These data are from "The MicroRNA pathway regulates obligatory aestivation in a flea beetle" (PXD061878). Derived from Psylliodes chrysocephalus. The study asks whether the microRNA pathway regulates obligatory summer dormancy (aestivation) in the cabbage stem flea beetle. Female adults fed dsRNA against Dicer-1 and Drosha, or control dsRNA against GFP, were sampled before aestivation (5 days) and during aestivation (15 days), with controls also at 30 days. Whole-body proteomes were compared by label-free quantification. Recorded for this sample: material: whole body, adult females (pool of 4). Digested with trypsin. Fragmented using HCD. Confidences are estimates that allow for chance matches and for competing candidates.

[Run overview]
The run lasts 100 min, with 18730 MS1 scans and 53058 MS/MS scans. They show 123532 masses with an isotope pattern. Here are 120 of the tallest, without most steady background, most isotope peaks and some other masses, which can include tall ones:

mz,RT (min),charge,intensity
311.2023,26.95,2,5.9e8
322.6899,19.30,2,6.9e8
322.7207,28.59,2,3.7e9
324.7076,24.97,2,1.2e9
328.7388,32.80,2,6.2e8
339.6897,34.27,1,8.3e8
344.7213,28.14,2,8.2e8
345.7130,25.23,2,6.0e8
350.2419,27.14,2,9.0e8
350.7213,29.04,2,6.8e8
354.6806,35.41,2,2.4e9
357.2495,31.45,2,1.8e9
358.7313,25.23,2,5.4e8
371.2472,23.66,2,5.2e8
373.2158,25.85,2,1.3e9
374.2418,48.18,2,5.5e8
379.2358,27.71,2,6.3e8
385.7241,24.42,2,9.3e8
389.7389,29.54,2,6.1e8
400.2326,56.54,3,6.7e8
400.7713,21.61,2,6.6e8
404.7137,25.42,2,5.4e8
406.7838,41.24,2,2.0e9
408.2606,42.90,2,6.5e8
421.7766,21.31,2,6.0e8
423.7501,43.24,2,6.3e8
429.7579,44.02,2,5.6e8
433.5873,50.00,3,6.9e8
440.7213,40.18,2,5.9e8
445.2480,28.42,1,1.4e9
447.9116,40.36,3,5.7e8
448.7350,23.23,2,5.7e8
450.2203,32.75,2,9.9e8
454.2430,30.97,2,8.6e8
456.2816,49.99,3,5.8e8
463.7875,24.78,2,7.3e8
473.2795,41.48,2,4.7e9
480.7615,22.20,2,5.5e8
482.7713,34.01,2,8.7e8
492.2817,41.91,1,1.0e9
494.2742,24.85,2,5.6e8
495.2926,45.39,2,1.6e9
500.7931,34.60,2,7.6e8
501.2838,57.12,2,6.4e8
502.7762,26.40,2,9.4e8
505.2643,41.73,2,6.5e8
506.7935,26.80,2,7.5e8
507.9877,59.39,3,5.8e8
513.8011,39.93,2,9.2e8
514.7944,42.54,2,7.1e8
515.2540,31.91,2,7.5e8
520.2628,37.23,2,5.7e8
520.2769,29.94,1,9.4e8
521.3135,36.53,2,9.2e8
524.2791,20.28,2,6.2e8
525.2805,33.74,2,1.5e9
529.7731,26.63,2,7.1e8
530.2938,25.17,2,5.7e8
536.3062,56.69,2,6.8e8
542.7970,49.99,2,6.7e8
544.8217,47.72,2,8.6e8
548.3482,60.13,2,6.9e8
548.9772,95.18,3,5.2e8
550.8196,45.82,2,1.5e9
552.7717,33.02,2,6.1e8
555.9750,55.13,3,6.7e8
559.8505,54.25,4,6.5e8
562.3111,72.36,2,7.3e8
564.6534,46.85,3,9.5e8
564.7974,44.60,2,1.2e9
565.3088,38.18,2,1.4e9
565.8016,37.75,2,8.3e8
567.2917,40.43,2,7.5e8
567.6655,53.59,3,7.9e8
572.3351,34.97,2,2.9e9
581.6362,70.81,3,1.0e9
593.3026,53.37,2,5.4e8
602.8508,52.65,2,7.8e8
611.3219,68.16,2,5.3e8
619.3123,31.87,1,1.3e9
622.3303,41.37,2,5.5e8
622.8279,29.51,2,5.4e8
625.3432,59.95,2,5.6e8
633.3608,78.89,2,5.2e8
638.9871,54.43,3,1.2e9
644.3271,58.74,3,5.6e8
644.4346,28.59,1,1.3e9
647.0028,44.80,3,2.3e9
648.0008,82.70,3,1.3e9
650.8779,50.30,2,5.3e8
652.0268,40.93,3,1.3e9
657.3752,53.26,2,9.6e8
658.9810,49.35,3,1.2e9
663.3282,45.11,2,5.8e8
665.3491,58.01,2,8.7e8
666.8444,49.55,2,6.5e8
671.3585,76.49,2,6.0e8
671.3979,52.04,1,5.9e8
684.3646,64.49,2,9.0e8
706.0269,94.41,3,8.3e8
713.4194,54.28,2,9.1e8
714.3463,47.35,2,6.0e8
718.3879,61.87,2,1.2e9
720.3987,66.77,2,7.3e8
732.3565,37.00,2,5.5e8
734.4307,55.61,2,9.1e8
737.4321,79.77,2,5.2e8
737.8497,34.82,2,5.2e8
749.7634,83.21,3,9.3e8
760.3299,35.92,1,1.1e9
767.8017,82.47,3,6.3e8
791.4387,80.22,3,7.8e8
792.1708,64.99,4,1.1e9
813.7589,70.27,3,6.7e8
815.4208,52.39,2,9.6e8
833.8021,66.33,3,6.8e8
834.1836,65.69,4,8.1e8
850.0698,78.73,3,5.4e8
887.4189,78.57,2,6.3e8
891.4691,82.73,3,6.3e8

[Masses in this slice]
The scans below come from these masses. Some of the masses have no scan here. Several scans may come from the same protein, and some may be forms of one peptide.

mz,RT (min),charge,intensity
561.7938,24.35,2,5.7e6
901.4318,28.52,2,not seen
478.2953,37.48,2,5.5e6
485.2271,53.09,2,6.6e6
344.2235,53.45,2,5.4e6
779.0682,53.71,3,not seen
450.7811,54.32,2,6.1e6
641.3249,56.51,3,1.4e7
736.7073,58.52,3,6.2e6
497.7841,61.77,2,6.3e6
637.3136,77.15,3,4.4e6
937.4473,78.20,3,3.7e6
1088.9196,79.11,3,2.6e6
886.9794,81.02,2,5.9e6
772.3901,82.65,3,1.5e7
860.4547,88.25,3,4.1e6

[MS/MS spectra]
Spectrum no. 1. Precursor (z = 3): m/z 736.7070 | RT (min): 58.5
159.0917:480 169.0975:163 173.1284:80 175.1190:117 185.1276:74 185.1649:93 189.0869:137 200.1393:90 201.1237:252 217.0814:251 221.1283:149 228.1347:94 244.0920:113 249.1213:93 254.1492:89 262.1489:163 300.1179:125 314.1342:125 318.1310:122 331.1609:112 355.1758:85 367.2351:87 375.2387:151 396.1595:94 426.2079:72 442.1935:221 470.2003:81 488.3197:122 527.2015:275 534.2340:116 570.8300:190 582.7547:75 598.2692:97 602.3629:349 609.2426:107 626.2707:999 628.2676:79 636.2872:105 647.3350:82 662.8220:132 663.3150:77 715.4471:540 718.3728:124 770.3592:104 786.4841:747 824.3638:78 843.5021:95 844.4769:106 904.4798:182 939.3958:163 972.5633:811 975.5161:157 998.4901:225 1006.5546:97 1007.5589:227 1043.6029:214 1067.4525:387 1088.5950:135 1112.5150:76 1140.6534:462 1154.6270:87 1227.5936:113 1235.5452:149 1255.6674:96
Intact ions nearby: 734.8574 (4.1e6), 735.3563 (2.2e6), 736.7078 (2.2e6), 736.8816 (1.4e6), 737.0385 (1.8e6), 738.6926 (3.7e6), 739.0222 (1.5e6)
Suggested sequence: NSGHMVPTDQPAWALNLISR as its M+1 isotope
Match confidence: almost certain, 99%
Protein: Carboxypeptidase (PSYICH_LOCUS1623, A0A9P0G8G1)
Ion assignments:
m/z 159.0917: immonium W
m/z 169.0975: PA internal
m/z 173.1284: IS-CO internal
m/z 175.1190: y1+
m/z 185.1276: AL internal
m/z 189.0869: TD-CO internal
m/z 200.1393: LN-CO internal
m/z 201.1237: IS internal
m/z 217.0814: TD internal
m/z 228.1347: LN internal
m/z 244.0920: DQ internal
m/z 262.1489: y2+
m/z 314.1342: PTD internal
m/z 355.1758: PAW internal
m/z 375.2387: y3+
m/z 396.1595: b4+
m/z 442.1935: PTDQ internal
m/z 470.2003: b9++
m/z 488.3197: y4+
m/z 527.2015: b5+
m/z 534.2340: b10++
m/z 570.8300: y10++
m/z 582.7547: b11++
m/z 602.3629: y5+
m/z 609.2426: b6-NH3+
m/z 626.2707: b6+
m/z 715.4471: y6+
m/z 786.4841: y7+
m/z 824.3638: b8+
m/z 939.3958: b9+
m/z 972.5633: y8+
m/z 1043.6029: y9+
m/z 1067.4525: b10+
m/z 1140.6534: y10+
m/z 1235.5452: b12+

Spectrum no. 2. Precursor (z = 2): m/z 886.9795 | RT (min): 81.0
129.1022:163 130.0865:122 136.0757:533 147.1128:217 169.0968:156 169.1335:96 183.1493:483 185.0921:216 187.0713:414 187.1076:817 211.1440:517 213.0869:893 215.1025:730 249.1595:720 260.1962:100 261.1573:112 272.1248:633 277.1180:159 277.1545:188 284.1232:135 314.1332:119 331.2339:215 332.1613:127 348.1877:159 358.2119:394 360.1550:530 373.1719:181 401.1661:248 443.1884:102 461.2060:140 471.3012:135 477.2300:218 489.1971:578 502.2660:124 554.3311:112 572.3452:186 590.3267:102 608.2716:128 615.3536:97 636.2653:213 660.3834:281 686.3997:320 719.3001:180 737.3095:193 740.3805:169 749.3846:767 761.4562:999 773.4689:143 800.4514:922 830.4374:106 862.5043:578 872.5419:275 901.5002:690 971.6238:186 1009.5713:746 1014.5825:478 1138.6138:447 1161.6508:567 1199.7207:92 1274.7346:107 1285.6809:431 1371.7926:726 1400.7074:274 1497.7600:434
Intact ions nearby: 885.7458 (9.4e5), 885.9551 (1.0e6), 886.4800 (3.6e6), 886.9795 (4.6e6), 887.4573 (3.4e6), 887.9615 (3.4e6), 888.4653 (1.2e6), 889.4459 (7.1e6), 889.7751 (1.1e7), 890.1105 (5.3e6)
Suggested sequence: DVGEPLFLTPLIESNK as its M+1 isotope
Match confidence: almost certain, 99%
Protein: Carboxypeptidase (PSYICH_LOCUS1623, A0A9P0G8G1)
Ion assignments:
m/z 129.1022: y1-H2O+
m/z 130.0865: y1-NH3+
m/z 147.1128: y1+
m/z 187.1076: a2+
m/z 215.1025: b2+
m/z 261.1573: y2+
m/z 272.1248: b3+
m/z 284.1232: GEP internal
m/z 348.1877: y3+
m/z 358.2119: PLF internal
m/z 373.1719: a4+
m/z 401.1661: b4+
m/z 477.2300: y4+
m/z 572.3452: PLFLT internal
m/z 686.3997: y12++
m/z 800.4514: y7+
m/z 901.5002: y8+
m/z 1014.5825: y9+
m/z 1161.6508: y10+
m/z 1274.7346: y11+
m/z 1371.7926: y12+

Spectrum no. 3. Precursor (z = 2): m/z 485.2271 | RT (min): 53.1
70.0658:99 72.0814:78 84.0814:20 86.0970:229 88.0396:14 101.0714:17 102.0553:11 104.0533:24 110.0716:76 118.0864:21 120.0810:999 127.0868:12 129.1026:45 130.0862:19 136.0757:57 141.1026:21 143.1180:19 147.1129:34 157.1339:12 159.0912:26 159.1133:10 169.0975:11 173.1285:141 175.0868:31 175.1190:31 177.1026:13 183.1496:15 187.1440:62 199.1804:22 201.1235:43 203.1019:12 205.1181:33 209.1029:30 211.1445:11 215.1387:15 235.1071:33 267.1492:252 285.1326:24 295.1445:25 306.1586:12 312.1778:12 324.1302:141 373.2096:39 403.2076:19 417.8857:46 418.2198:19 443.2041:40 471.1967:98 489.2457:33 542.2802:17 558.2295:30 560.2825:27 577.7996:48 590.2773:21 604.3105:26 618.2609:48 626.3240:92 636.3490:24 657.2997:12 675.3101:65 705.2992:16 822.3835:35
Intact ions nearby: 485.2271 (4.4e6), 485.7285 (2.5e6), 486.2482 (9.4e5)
Suggested sequence: FFDAHFSV
Match confidence: almost certain, 99%
Protein: Glucose-methanol-choline oxidoreductase N-terminal domain-containing protein (PSYICH_LOCUS8295, A0A9P0G9U9)
Ion assignments:
m/z 72.0814: immonium V
m/z 88.0396: immonium D
m/z 110.0716: immonium H
m/z 118.0864: y1+
m/z 120.0810: immonium F
m/z 205.1181: y2+
m/z 209.1029: AH internal
m/z 235.1071: FS internal
m/z 267.1492: a2+
m/z 285.1326: HF internal
m/z 295.1445: b2+
m/z 324.1302: DAH internal
m/z 443.2041: AHFS internal
m/z 471.1967: FDAH internal
m/z 489.2457: y4+
m/z 560.2825: y5+
m/z 618.2609: b5+
m/z 657.2997: y6-H2O+
m/z 675.3101: y6+
m/z 822.3835: y7+

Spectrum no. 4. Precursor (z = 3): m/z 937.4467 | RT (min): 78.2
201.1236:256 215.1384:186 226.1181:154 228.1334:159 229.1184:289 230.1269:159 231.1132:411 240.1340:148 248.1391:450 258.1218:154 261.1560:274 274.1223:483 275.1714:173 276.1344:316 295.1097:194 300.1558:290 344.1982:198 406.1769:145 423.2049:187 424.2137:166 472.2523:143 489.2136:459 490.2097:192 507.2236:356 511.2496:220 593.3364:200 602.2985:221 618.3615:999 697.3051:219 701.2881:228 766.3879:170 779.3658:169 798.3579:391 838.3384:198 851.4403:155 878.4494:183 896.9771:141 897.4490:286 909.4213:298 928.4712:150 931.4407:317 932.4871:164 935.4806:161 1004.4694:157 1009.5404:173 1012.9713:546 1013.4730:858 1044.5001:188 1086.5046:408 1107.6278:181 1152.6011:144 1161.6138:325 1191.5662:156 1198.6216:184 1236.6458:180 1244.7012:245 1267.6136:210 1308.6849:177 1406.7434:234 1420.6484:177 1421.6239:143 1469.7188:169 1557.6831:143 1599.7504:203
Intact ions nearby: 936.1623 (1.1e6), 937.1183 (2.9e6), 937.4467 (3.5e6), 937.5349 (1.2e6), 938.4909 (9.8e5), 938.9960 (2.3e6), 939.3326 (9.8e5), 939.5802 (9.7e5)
Suggested sequence: QFFTLFPELQHNDFFVTGESYGGK as its M+2 isotope
Match confidence: almost certain, 99%
Protein: Carboxypeptidase (PSYICH_LOCUS1623, A0A9P0G8G1)
Ion assignments:
m/z 248.1391: a2+
m/z 258.1218: b2-H2O+
m/z 261.1560: y3+
m/z 276.1344: b2+
m/z 406.1769: b3-NH3+
m/z 423.2049: b3+
m/z 424.2137: y4+
m/z 507.2236: b4-NH3+
m/z 511.2496: y5+
m/z 697.3051: y7+
m/z 766.3879: b6-H2O+
m/z 779.3658: y14++
m/z 798.3579: y8+
m/z 897.4490: y9+
m/z 1004.4694: y18-NH3++
m/z 1012.9713: y18++
m/z 1013.4730: y18++ M+1
m/z 1044.5001: y10+
m/z 1086.5046: y19++
m/z 1191.5662: y11+
m/z 1420.6484: y13+
m/z 1557.6831: y14+
m/z 1599.7504: b13-H2O+

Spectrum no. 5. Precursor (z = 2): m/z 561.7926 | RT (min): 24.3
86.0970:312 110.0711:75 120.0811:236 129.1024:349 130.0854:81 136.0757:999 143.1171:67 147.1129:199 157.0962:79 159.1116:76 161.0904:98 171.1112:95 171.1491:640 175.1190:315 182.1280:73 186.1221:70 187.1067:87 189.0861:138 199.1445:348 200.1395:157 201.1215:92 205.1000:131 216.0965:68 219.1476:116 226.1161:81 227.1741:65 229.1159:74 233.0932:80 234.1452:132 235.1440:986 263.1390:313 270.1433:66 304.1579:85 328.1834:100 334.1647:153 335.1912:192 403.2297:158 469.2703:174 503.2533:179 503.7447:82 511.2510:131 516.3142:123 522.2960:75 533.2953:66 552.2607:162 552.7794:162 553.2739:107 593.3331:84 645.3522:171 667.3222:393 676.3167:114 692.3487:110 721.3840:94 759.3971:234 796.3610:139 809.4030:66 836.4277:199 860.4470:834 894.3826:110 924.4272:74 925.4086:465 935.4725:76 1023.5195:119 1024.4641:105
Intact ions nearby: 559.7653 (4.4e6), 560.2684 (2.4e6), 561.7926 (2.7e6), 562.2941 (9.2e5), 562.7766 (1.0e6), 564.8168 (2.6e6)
Suggested sequence: VYTNELVER
Match confidence: almost certain, 99%
Protein: Microsomal glutathione S-transferase 1 (PSYICH_LOCUS11840, A0A9P0D121)
Ion assignments:
m/z 86.0970: immonium L/I
m/z 136.0757: immonium Y
m/z 175.1190: y1+
m/z 201.1215: VE-CO internal
m/z 216.0965: TN internal
m/z 229.1159: VE internal
m/z 235.1440: a2+
m/z 263.1390: b2+
m/z 304.1579: y2+
m/z 403.2297: y3+
m/z 503.2533: y8-H2O++
m/z 503.7447: y8-NH3++
m/z 516.3142: y4+
m/z 553.2739: p-NH3++
m/z 645.3522: y5+
m/z 759.3971: y6+
m/z 860.4470: y7+
m/z 1023.5195: y8+

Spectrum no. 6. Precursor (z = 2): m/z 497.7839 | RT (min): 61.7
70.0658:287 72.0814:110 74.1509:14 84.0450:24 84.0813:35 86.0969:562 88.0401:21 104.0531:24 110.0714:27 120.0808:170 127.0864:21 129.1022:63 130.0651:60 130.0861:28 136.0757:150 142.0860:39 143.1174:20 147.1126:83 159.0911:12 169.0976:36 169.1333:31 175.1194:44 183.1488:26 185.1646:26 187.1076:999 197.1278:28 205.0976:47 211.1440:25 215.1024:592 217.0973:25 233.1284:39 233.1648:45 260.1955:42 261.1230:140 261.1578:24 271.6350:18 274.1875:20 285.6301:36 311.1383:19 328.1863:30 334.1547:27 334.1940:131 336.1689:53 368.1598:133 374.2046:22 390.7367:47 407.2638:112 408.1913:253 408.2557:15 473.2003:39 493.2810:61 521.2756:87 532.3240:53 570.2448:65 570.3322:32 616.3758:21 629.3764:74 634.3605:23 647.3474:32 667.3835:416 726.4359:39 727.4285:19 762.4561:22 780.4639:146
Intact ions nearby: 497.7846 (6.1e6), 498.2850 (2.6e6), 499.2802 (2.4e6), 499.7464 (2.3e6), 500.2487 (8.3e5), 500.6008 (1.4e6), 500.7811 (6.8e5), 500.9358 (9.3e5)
Suggested sequence: DVLPYFIK
Match confidence: highly likely, 90%
Also possible: DVLPYFLK, less likely, 10%
Leucine and isoleucine cannot be told apart here.
Protein: Glucose-methanol-choline oxidoreductase N-terminal domain-containing protein (PSYICH_LOCUS8295, A0A9P0G9U9)
Ion assignments for the leading candidate:
m/z 70.0658: immonium P
m/z 72.0814: immonium V
m/z 84.0813: immonium K-NH3
m/z 86.0969: immonium L/I
m/z 88.0401: a1+
m/z 120.0808: immonium F
m/z 129.1022: y1-H2O+
m/z 130.0861: y1-NH3+
m/z 136.0757: immonium Y
m/z 147.1126: y1+
m/z 183.1488: LP-CO internal
m/z 187.1076: a2+
m/z 211.1440: LP internal
m/z 215.1024: b2+
m/z 233.1284: PY-CO internal
m/z 233.1648: FI-CO internal
m/z 260.1955: y2+
m/z 261.1230: PY internal
m/z 261.1578: FI internal
m/z 311.1383: YF internal
m/z 328.1863: b3+
m/z 334.1940: y5++
m/z 374.2046: LPY internal
m/z 390.7367: y6++
m/z 407.2638: y3+
m/z 408.1913: PYF internal
m/z 521.2756: LPYF internal
m/z 570.3322: y4+
m/z 667.3835: y5+
m/z 780.4639: y6+

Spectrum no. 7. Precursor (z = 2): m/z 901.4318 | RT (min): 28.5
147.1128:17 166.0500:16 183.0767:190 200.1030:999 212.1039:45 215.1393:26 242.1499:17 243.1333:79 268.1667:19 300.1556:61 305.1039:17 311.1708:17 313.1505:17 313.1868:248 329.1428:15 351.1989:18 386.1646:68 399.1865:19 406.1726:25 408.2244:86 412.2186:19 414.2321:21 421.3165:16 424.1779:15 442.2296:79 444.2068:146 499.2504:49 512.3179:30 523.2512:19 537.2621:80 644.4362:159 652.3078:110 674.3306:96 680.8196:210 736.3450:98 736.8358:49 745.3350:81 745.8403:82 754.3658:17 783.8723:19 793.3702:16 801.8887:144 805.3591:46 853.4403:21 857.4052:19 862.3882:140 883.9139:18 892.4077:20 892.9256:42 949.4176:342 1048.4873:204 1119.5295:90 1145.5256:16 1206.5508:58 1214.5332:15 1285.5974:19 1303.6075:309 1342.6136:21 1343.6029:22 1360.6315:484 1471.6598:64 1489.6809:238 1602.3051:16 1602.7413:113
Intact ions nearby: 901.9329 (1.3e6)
Suggested sequence: AQIEGPSAVSGMHEGGFK
Match confidence: almost certain, 99%
Protein: Cytochrome c oxidase subunit (PSYICH_LOCUS3504, A0A9P0G4X6)
Ion assignments:
m/z 147.1128: y1+
m/z 183.0767: b2-NH3+
m/z 200.1030: b2+
m/z 215.1393: IE-CO internal
m/z 242.1499: QI internal
m/z 243.1333: IE internal
m/z 300.1556: IEG internal
m/z 313.1505: GPSA internal
m/z 313.1868: b3+
m/z 351.1989: y3+
m/z 408.2244: y4+
m/z 414.2321: a4+
m/z 442.2296: b4+
m/z 499.2504: b5+
m/z 537.2621: y5+
m/z 652.3078: y13++
m/z 674.3306: y6+
m/z 680.8196: y14++
m/z 745.3350: y15++
m/z 745.8403: b16-H2O++
m/z 754.3658: b8+
m/z 793.3702: y16-NH3++
m/z 801.8887: y16++
m/z 805.3591: y7+
m/z 853.4403: b9+
m/z 857.4052: y17-NH3++
m/z 862.3882: y8+
m/z 949.4176: y9+
m/z 1048.4873: y10+
m/z 1119.5295: y11+
m/z 1206.5508: y12+
m/z 1285.5974: y13-H2O+
m/z 1303.6075: y13+
m/z 1342.6136: y14-H2O+
m/z 1343.6029: y14-NH3+
m/z 1360.6315: y14+
m/z 1471.6598: y15-H2O+
m/z 1489.6809: y15+

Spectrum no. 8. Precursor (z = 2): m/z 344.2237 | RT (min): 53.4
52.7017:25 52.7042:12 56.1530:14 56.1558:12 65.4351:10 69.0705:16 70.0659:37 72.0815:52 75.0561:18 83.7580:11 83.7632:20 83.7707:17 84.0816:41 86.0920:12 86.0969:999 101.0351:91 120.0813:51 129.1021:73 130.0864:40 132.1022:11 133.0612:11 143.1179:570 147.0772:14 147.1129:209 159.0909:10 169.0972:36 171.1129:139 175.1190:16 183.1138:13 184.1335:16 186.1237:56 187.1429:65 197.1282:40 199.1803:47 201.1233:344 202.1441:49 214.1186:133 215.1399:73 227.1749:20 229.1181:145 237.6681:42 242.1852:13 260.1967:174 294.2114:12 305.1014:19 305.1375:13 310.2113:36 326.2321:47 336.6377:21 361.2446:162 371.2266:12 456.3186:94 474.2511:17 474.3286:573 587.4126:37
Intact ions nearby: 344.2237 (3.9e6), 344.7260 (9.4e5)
Suggested sequence: unidentified

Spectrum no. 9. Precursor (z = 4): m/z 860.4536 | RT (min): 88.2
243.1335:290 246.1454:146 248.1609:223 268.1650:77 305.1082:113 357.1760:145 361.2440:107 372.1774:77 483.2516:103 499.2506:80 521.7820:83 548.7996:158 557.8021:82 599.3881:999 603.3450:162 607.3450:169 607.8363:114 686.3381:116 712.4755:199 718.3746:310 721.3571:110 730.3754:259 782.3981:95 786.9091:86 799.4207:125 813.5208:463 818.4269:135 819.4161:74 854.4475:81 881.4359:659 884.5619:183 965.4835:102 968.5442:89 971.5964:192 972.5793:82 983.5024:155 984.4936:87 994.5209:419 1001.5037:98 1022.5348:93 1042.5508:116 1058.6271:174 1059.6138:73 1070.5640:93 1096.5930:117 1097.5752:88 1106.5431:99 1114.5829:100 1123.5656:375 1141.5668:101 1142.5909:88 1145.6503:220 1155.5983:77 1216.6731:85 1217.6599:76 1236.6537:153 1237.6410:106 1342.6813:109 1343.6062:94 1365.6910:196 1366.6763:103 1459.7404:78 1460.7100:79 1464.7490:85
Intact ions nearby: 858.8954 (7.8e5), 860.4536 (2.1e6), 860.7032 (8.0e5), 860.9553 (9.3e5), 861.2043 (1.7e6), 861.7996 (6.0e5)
Suggested sequence: KNPITFINNMSQAIITAFGC(cam)ASSSATLPLTIR as its M+1 isotope
Match confidence: highly likely, 90%
Protein: Amino acid transporter (PSYICH_LOCUS15318, A0A9P0DFJ9)
Ion assignments:
m/z 521.7820: b9++
m/z 599.3881: y5+
m/z 686.3381: b12-NH3++
m/z 712.4755: y6+
m/z 721.3571: b13-H2O++
m/z 730.3754: b13++
m/z 782.3981: y15-NH3++
m/z 786.9091: b14++
m/z 813.5208: y7+
m/z 884.5619: y8+
m/z 971.5964: y9+
m/z 994.5209: b18-NH3++
m/z 1022.5348: b19-H2O++
m/z 1042.5508: b9+
m/z 1058.6271: y10+
m/z 1145.6503: y11+
m/z 1155.5983: b10-H2O+
m/z 1216.6731: y12+
m/z 1459.7404: b13+

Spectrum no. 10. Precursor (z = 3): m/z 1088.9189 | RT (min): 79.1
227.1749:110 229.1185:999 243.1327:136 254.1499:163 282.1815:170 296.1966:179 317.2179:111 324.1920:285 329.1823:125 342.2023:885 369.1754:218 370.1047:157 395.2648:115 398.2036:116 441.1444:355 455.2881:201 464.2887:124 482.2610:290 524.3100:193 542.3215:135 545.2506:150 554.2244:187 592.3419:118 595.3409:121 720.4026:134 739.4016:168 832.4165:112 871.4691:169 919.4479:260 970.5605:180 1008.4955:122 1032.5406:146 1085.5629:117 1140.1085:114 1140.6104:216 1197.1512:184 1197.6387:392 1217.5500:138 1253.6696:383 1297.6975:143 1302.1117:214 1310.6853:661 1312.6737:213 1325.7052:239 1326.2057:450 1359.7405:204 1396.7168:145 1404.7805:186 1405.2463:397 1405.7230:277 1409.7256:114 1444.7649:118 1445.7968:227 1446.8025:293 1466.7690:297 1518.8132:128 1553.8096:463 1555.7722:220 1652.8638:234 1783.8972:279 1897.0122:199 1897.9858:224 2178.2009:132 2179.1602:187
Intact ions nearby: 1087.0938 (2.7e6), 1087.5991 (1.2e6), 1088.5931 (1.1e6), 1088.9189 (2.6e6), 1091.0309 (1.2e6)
Suggested sequence: EVILSAGSIN(deam)TPAILMVSGVGPADHLQQFGIK as its M+1 isotope
Match confidence: highly likely, 90%
Protein: Glucose-methanol-choline oxidoreductase N-terminal domain-containing protein (PSYICH_LOCUS8295, A0A9P0G9U9)
Ion assignments:
m/z 227.1749: IL internal
m/z 229.1185: b2+
m/z 254.1499: VGP internal
m/z 282.1815: PAI internal
m/z 317.2179: y3+
m/z 324.1920: b3-H2O+
m/z 329.1823: LSAG internal
m/z 342.2023: b3+
m/z 395.2648: PAIL internal
m/z 455.2881: b4+
m/z 464.2887: y4+
m/z 524.3100: b5-H2O+
m/z 542.3215: b5+
m/z 592.3419: y5+
m/z 595.3409: b6-H2O+
m/z 720.4026: y6+
m/z 739.4016: b8-H2O+
m/z 970.5605: y8+
m/z 1032.5406: y20-NH3++
m/z 1085.5629: y9+
m/z 1140.1085: y22++
m/z 1140.6104: y22++ M+1
m/z 1197.6387: y23++
m/z 1253.6696: y11+
m/z 1297.6975: y25++
m/z 1310.6853: y12+
m/z 1326.2057: y26++
m/z 1396.7168: y28-NH3++
m/z 1405.2463: y28++
m/z 1409.7256: y13+
m/z 1466.7690: y14+
m/z 1553.8096: y15+
m/z 1652.8638: y16+
m/z 1783.8972: y17+
m/z 1897.0122: y18+
m/z 2178.2009: y21+
m/z 2179.1602: b23+

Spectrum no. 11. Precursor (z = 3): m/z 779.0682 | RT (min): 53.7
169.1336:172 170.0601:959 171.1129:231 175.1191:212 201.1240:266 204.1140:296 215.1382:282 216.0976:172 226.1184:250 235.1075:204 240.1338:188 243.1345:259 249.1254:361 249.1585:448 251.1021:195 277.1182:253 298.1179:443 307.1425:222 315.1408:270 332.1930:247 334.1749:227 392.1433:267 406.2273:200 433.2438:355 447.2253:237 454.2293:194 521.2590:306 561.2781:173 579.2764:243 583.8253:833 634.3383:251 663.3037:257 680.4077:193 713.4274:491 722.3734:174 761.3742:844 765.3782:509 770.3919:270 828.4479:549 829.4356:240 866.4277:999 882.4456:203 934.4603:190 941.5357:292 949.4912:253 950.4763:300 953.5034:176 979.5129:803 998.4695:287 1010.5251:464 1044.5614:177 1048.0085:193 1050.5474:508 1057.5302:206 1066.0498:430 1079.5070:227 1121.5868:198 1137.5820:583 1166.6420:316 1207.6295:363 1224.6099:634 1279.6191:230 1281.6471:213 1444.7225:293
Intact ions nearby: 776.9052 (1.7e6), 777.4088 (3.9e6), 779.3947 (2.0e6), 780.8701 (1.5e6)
Suggested sequence: none found

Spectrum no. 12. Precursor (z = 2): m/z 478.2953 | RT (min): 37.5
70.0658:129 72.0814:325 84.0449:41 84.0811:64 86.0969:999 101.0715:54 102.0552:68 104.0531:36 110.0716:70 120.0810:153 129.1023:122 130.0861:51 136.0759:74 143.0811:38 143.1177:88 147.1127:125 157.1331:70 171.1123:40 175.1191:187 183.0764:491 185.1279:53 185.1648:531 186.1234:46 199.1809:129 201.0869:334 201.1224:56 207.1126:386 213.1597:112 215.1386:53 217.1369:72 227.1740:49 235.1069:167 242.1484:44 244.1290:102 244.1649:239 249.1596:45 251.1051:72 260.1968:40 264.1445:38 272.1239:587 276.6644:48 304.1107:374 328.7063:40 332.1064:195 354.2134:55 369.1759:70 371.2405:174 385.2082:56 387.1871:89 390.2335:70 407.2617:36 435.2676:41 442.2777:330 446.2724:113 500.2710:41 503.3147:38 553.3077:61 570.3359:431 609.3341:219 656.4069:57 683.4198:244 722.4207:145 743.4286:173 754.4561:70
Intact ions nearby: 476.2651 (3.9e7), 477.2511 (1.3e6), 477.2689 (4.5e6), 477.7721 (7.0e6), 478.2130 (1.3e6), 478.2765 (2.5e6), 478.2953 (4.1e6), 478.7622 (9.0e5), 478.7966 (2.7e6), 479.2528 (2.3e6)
Suggested sequence: no reliable match

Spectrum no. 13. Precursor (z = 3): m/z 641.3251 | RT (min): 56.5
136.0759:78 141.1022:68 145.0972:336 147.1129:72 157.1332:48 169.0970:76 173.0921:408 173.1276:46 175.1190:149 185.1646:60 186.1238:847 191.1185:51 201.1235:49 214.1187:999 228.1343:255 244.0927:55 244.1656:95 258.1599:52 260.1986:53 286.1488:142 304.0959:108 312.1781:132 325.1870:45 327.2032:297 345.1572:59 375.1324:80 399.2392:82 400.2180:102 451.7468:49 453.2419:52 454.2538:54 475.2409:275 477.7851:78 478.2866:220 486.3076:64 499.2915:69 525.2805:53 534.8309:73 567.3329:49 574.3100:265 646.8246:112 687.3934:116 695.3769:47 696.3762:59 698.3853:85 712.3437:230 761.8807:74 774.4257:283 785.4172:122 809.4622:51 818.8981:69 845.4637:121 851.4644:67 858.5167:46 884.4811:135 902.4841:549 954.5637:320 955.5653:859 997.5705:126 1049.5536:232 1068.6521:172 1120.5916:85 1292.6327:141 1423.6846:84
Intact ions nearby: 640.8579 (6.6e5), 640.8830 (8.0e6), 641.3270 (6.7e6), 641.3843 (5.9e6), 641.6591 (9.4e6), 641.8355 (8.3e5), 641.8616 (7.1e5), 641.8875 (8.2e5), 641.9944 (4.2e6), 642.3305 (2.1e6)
Suggested sequence: TAINVMGDAFGASIVYHR
Match confidence: almost certain, 99%
Protein: Amino acid transporter (PSYICH_LOCUS15318, A0A9P0DFJ9)
Ion assignments:
m/z 136.0759: immonium Y
m/z 145.0972: a2+
m/z 173.0921: b2+
m/z 173.1276: SI-CO internal
m/z 175.1190: y1+
m/z 186.1238: NV-CO internal
m/z 201.1235: SI internal
m/z 214.1187: NV internal
m/z 228.1343: IN internal
m/z 244.0927: GDA internal
m/z 304.0959: MGD internal
m/z 312.1781: y2+
m/z 327.2032: INV internal
m/z 345.1572: NVM internal
m/z 375.1324: MGDA internal
m/z 400.2180: b4+
m/z 451.7468: y8++
m/z 475.2409: y3+
m/z 499.2915: b5+
m/z 525.2805: y9++
m/z 574.3100: y4+
m/z 646.8246: y12++
m/z 687.3934: y5+
m/z 712.3437: y13++
m/z 761.8807: y14++
m/z 774.4257: y6+
m/z 818.8981: y15++
m/z 845.4637: y7+
m/z 884.4811: y8-H2O+
m/z 902.4841: y8+
m/z 1049.5536: y9+
m/z 1120.5916: y10+
m/z 1292.6327: y12+
m/z 1423.6846: y13+

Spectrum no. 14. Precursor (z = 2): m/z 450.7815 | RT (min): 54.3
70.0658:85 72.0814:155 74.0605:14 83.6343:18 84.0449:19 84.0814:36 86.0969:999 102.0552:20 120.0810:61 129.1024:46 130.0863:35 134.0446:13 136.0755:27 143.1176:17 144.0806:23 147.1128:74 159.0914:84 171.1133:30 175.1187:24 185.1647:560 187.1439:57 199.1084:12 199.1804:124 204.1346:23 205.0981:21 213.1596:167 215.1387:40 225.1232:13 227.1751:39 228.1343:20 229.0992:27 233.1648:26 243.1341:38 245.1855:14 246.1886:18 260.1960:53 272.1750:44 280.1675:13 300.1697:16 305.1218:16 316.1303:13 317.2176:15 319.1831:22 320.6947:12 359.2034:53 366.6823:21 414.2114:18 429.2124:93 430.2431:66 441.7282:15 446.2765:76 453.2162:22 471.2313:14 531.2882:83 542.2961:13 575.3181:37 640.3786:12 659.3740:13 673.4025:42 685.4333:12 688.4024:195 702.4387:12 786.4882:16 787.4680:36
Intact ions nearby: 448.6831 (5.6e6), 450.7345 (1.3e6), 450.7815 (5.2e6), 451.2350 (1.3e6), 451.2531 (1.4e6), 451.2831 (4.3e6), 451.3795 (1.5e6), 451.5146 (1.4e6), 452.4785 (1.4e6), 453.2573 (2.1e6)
Suggested sequence: LVLEWIK
Match confidence: almost certain, 99%
Protein: BTB domain-containing protein (PSYICH_LOCUS2005, A0A9P0G376)
Ion assignments:
m/z 72.0814: immonium V
m/z 84.0449: immonium E-H2O
m/z 84.0814: immonium K-NH3
m/z 86.0969: immonium L/I
m/z 102.0552: immonium E
m/z 129.1024: y1-H2O+
m/z 130.0863: y1-NH3+
m/z 147.1128: y1+
m/z 159.0914: immonium W
m/z 185.1647: a2+
m/z 213.1596: b2+
m/z 215.1387: LE-CO internal
m/z 225.1232: LE-H2O internal
m/z 243.1341: LE internal
m/z 260.1960: y2+
m/z 272.1750: WI-CO internal
m/z 300.1697: WI internal
m/z 316.1303: EW internal
m/z 429.2124: LEW internal
m/z 446.2765: y3+
m/z 542.2961: LEWI internal
m/z 575.3181: y4+
m/z 688.4024: y5+
m/z 787.4680: y6+

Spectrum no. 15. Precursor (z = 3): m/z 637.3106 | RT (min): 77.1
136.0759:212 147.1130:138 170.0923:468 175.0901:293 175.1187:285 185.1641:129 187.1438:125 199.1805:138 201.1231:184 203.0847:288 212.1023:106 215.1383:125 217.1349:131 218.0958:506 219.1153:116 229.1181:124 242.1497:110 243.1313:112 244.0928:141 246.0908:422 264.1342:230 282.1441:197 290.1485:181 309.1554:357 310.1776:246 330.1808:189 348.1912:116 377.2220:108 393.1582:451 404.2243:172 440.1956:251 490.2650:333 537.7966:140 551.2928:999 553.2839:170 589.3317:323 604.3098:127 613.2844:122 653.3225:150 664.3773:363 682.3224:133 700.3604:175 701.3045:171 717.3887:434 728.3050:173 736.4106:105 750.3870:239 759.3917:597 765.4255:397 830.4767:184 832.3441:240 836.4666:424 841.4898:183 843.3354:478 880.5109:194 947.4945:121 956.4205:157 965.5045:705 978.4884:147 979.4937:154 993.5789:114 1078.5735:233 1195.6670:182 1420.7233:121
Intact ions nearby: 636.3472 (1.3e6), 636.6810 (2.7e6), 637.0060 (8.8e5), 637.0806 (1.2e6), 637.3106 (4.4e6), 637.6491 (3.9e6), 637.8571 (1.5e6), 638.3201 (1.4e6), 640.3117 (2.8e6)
Suggested sequence: NMFPPNMIEATIFQTR
Match confidence: highly likely, 90%
Protein: Amino acid transporter (PSYICH_LOCUS15318, A0A9P0DFJ9)
Ion assignments:
m/z 175.1187: y1+
m/z 187.1438: TI-CO internal
m/z 212.1023: PN internal
m/z 215.1383: TI internal
m/z 218.0958: a2+
m/z 243.1313: IE internal
m/z 246.0908: b2+
m/z 309.1554: PPN internal
m/z 393.1582: b3+
m/z 404.2243: y3+
m/z 440.1956: PPNM internal
m/z 490.2650: TIFQ internal
m/z 551.2928: y4+
m/z 664.3773: y5+
m/z 682.3224: PPNMIE internal
m/z 701.3045: b6+
m/z 750.3870: y13-H2O++
m/z 759.3917: y13++
m/z 765.4255: y6+
m/z 832.3441: b7+
m/z 836.4666: y7+
m/z 947.4945: y8-H2O+
m/z 965.5045: y8+
m/z 1420.7233: y12+

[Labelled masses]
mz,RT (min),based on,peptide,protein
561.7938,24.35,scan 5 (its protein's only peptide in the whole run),VYTNELVER,Microsomal glutathione S-transferase 1 (A0A9P0D121) (rests on one peptide)
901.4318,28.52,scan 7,AQIEGPSAVSGMHEGGFK,Cytochrome c oxidase subunit (A0A9P0G4X6)
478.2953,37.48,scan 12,not assigned,-
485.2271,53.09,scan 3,FFDAHFSV,Glucose-methanol-choline oxidoreductase N-terminal domain-containing protein (A0A9P0G9U9)
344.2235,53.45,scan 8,not assigned,-
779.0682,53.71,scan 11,not assigned,-
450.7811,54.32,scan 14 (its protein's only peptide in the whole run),LVLEWIK,BTB domain-containing protein (A0A9P0G376) (rests on one peptide)
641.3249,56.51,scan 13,TAINVMGDAFGASIVYHR,Amino acid transporter (A0A9P0DFJ9)
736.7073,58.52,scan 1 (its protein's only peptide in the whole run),NSGHMVPTDQPAWALNLISR as its M+1 isotope,Carboxypeptidase (A0A9P0G8G1) (rests on one peptide)
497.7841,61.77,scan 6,DVLPYFIK,Glucose-methanol-choline oxidoreductase N-terminal domain-containing protein (A0A9P0G9U9)
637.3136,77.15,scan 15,NMFPPNMIEATIFQTR,Amino acid transporter (A0A9P0DFJ9)
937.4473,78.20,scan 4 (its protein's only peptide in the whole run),QFFTLFPELQHNDFFVTGESYGGK as its M+2 isotope,Carboxypeptidase (A0A9P0G8G1) (rests on one peptide)
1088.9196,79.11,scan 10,EVILSAGSIN(deam)TPAILMVSGVGPADHLQQFGIK as its M+1 isotope,Glucose-methanol-choline oxidoreductase N-terminal domain-containing protein (A0A9P0G9U9)
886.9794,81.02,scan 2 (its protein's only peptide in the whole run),DVGEPLFLTPLIESNK as its M+1 isotope,Carboxypeptidase (A0A9P0G8G1) (rests on one peptide)
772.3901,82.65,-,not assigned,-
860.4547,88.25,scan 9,KNPITFINNMSQAIITAFGC(cam)ASSSATLPLTIR as its M+1 isotope,Amino acid transporter (A0A9P0DFJ9)

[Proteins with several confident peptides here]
- Scans 1, 2 and 4: 3 peptides of Carboxypeptidase (PSYICH_LOCUS1623, A0A9P0G8G1). These scans cover residues 38-53, 183-206 and 439-458 of its 468 residues.
- Scans 3, 6 and 10: 3 peptides of Glucose-methanol-choline oxidoreductase N-terminal domain-containing protein (PSYICH_LOCUS8295, A0A9P0G9U9). These scans cover residues 197-204, 331-362 and 679-686 of its 686 residues.
- Scans 9, 13 and 15: 3 peptides of Amino acid transporter (PSYICH_LOCUS15318, A0A9P0DFJ9). These scans cover residues 161-176, 305-336 and 442-459 of its 501 residues.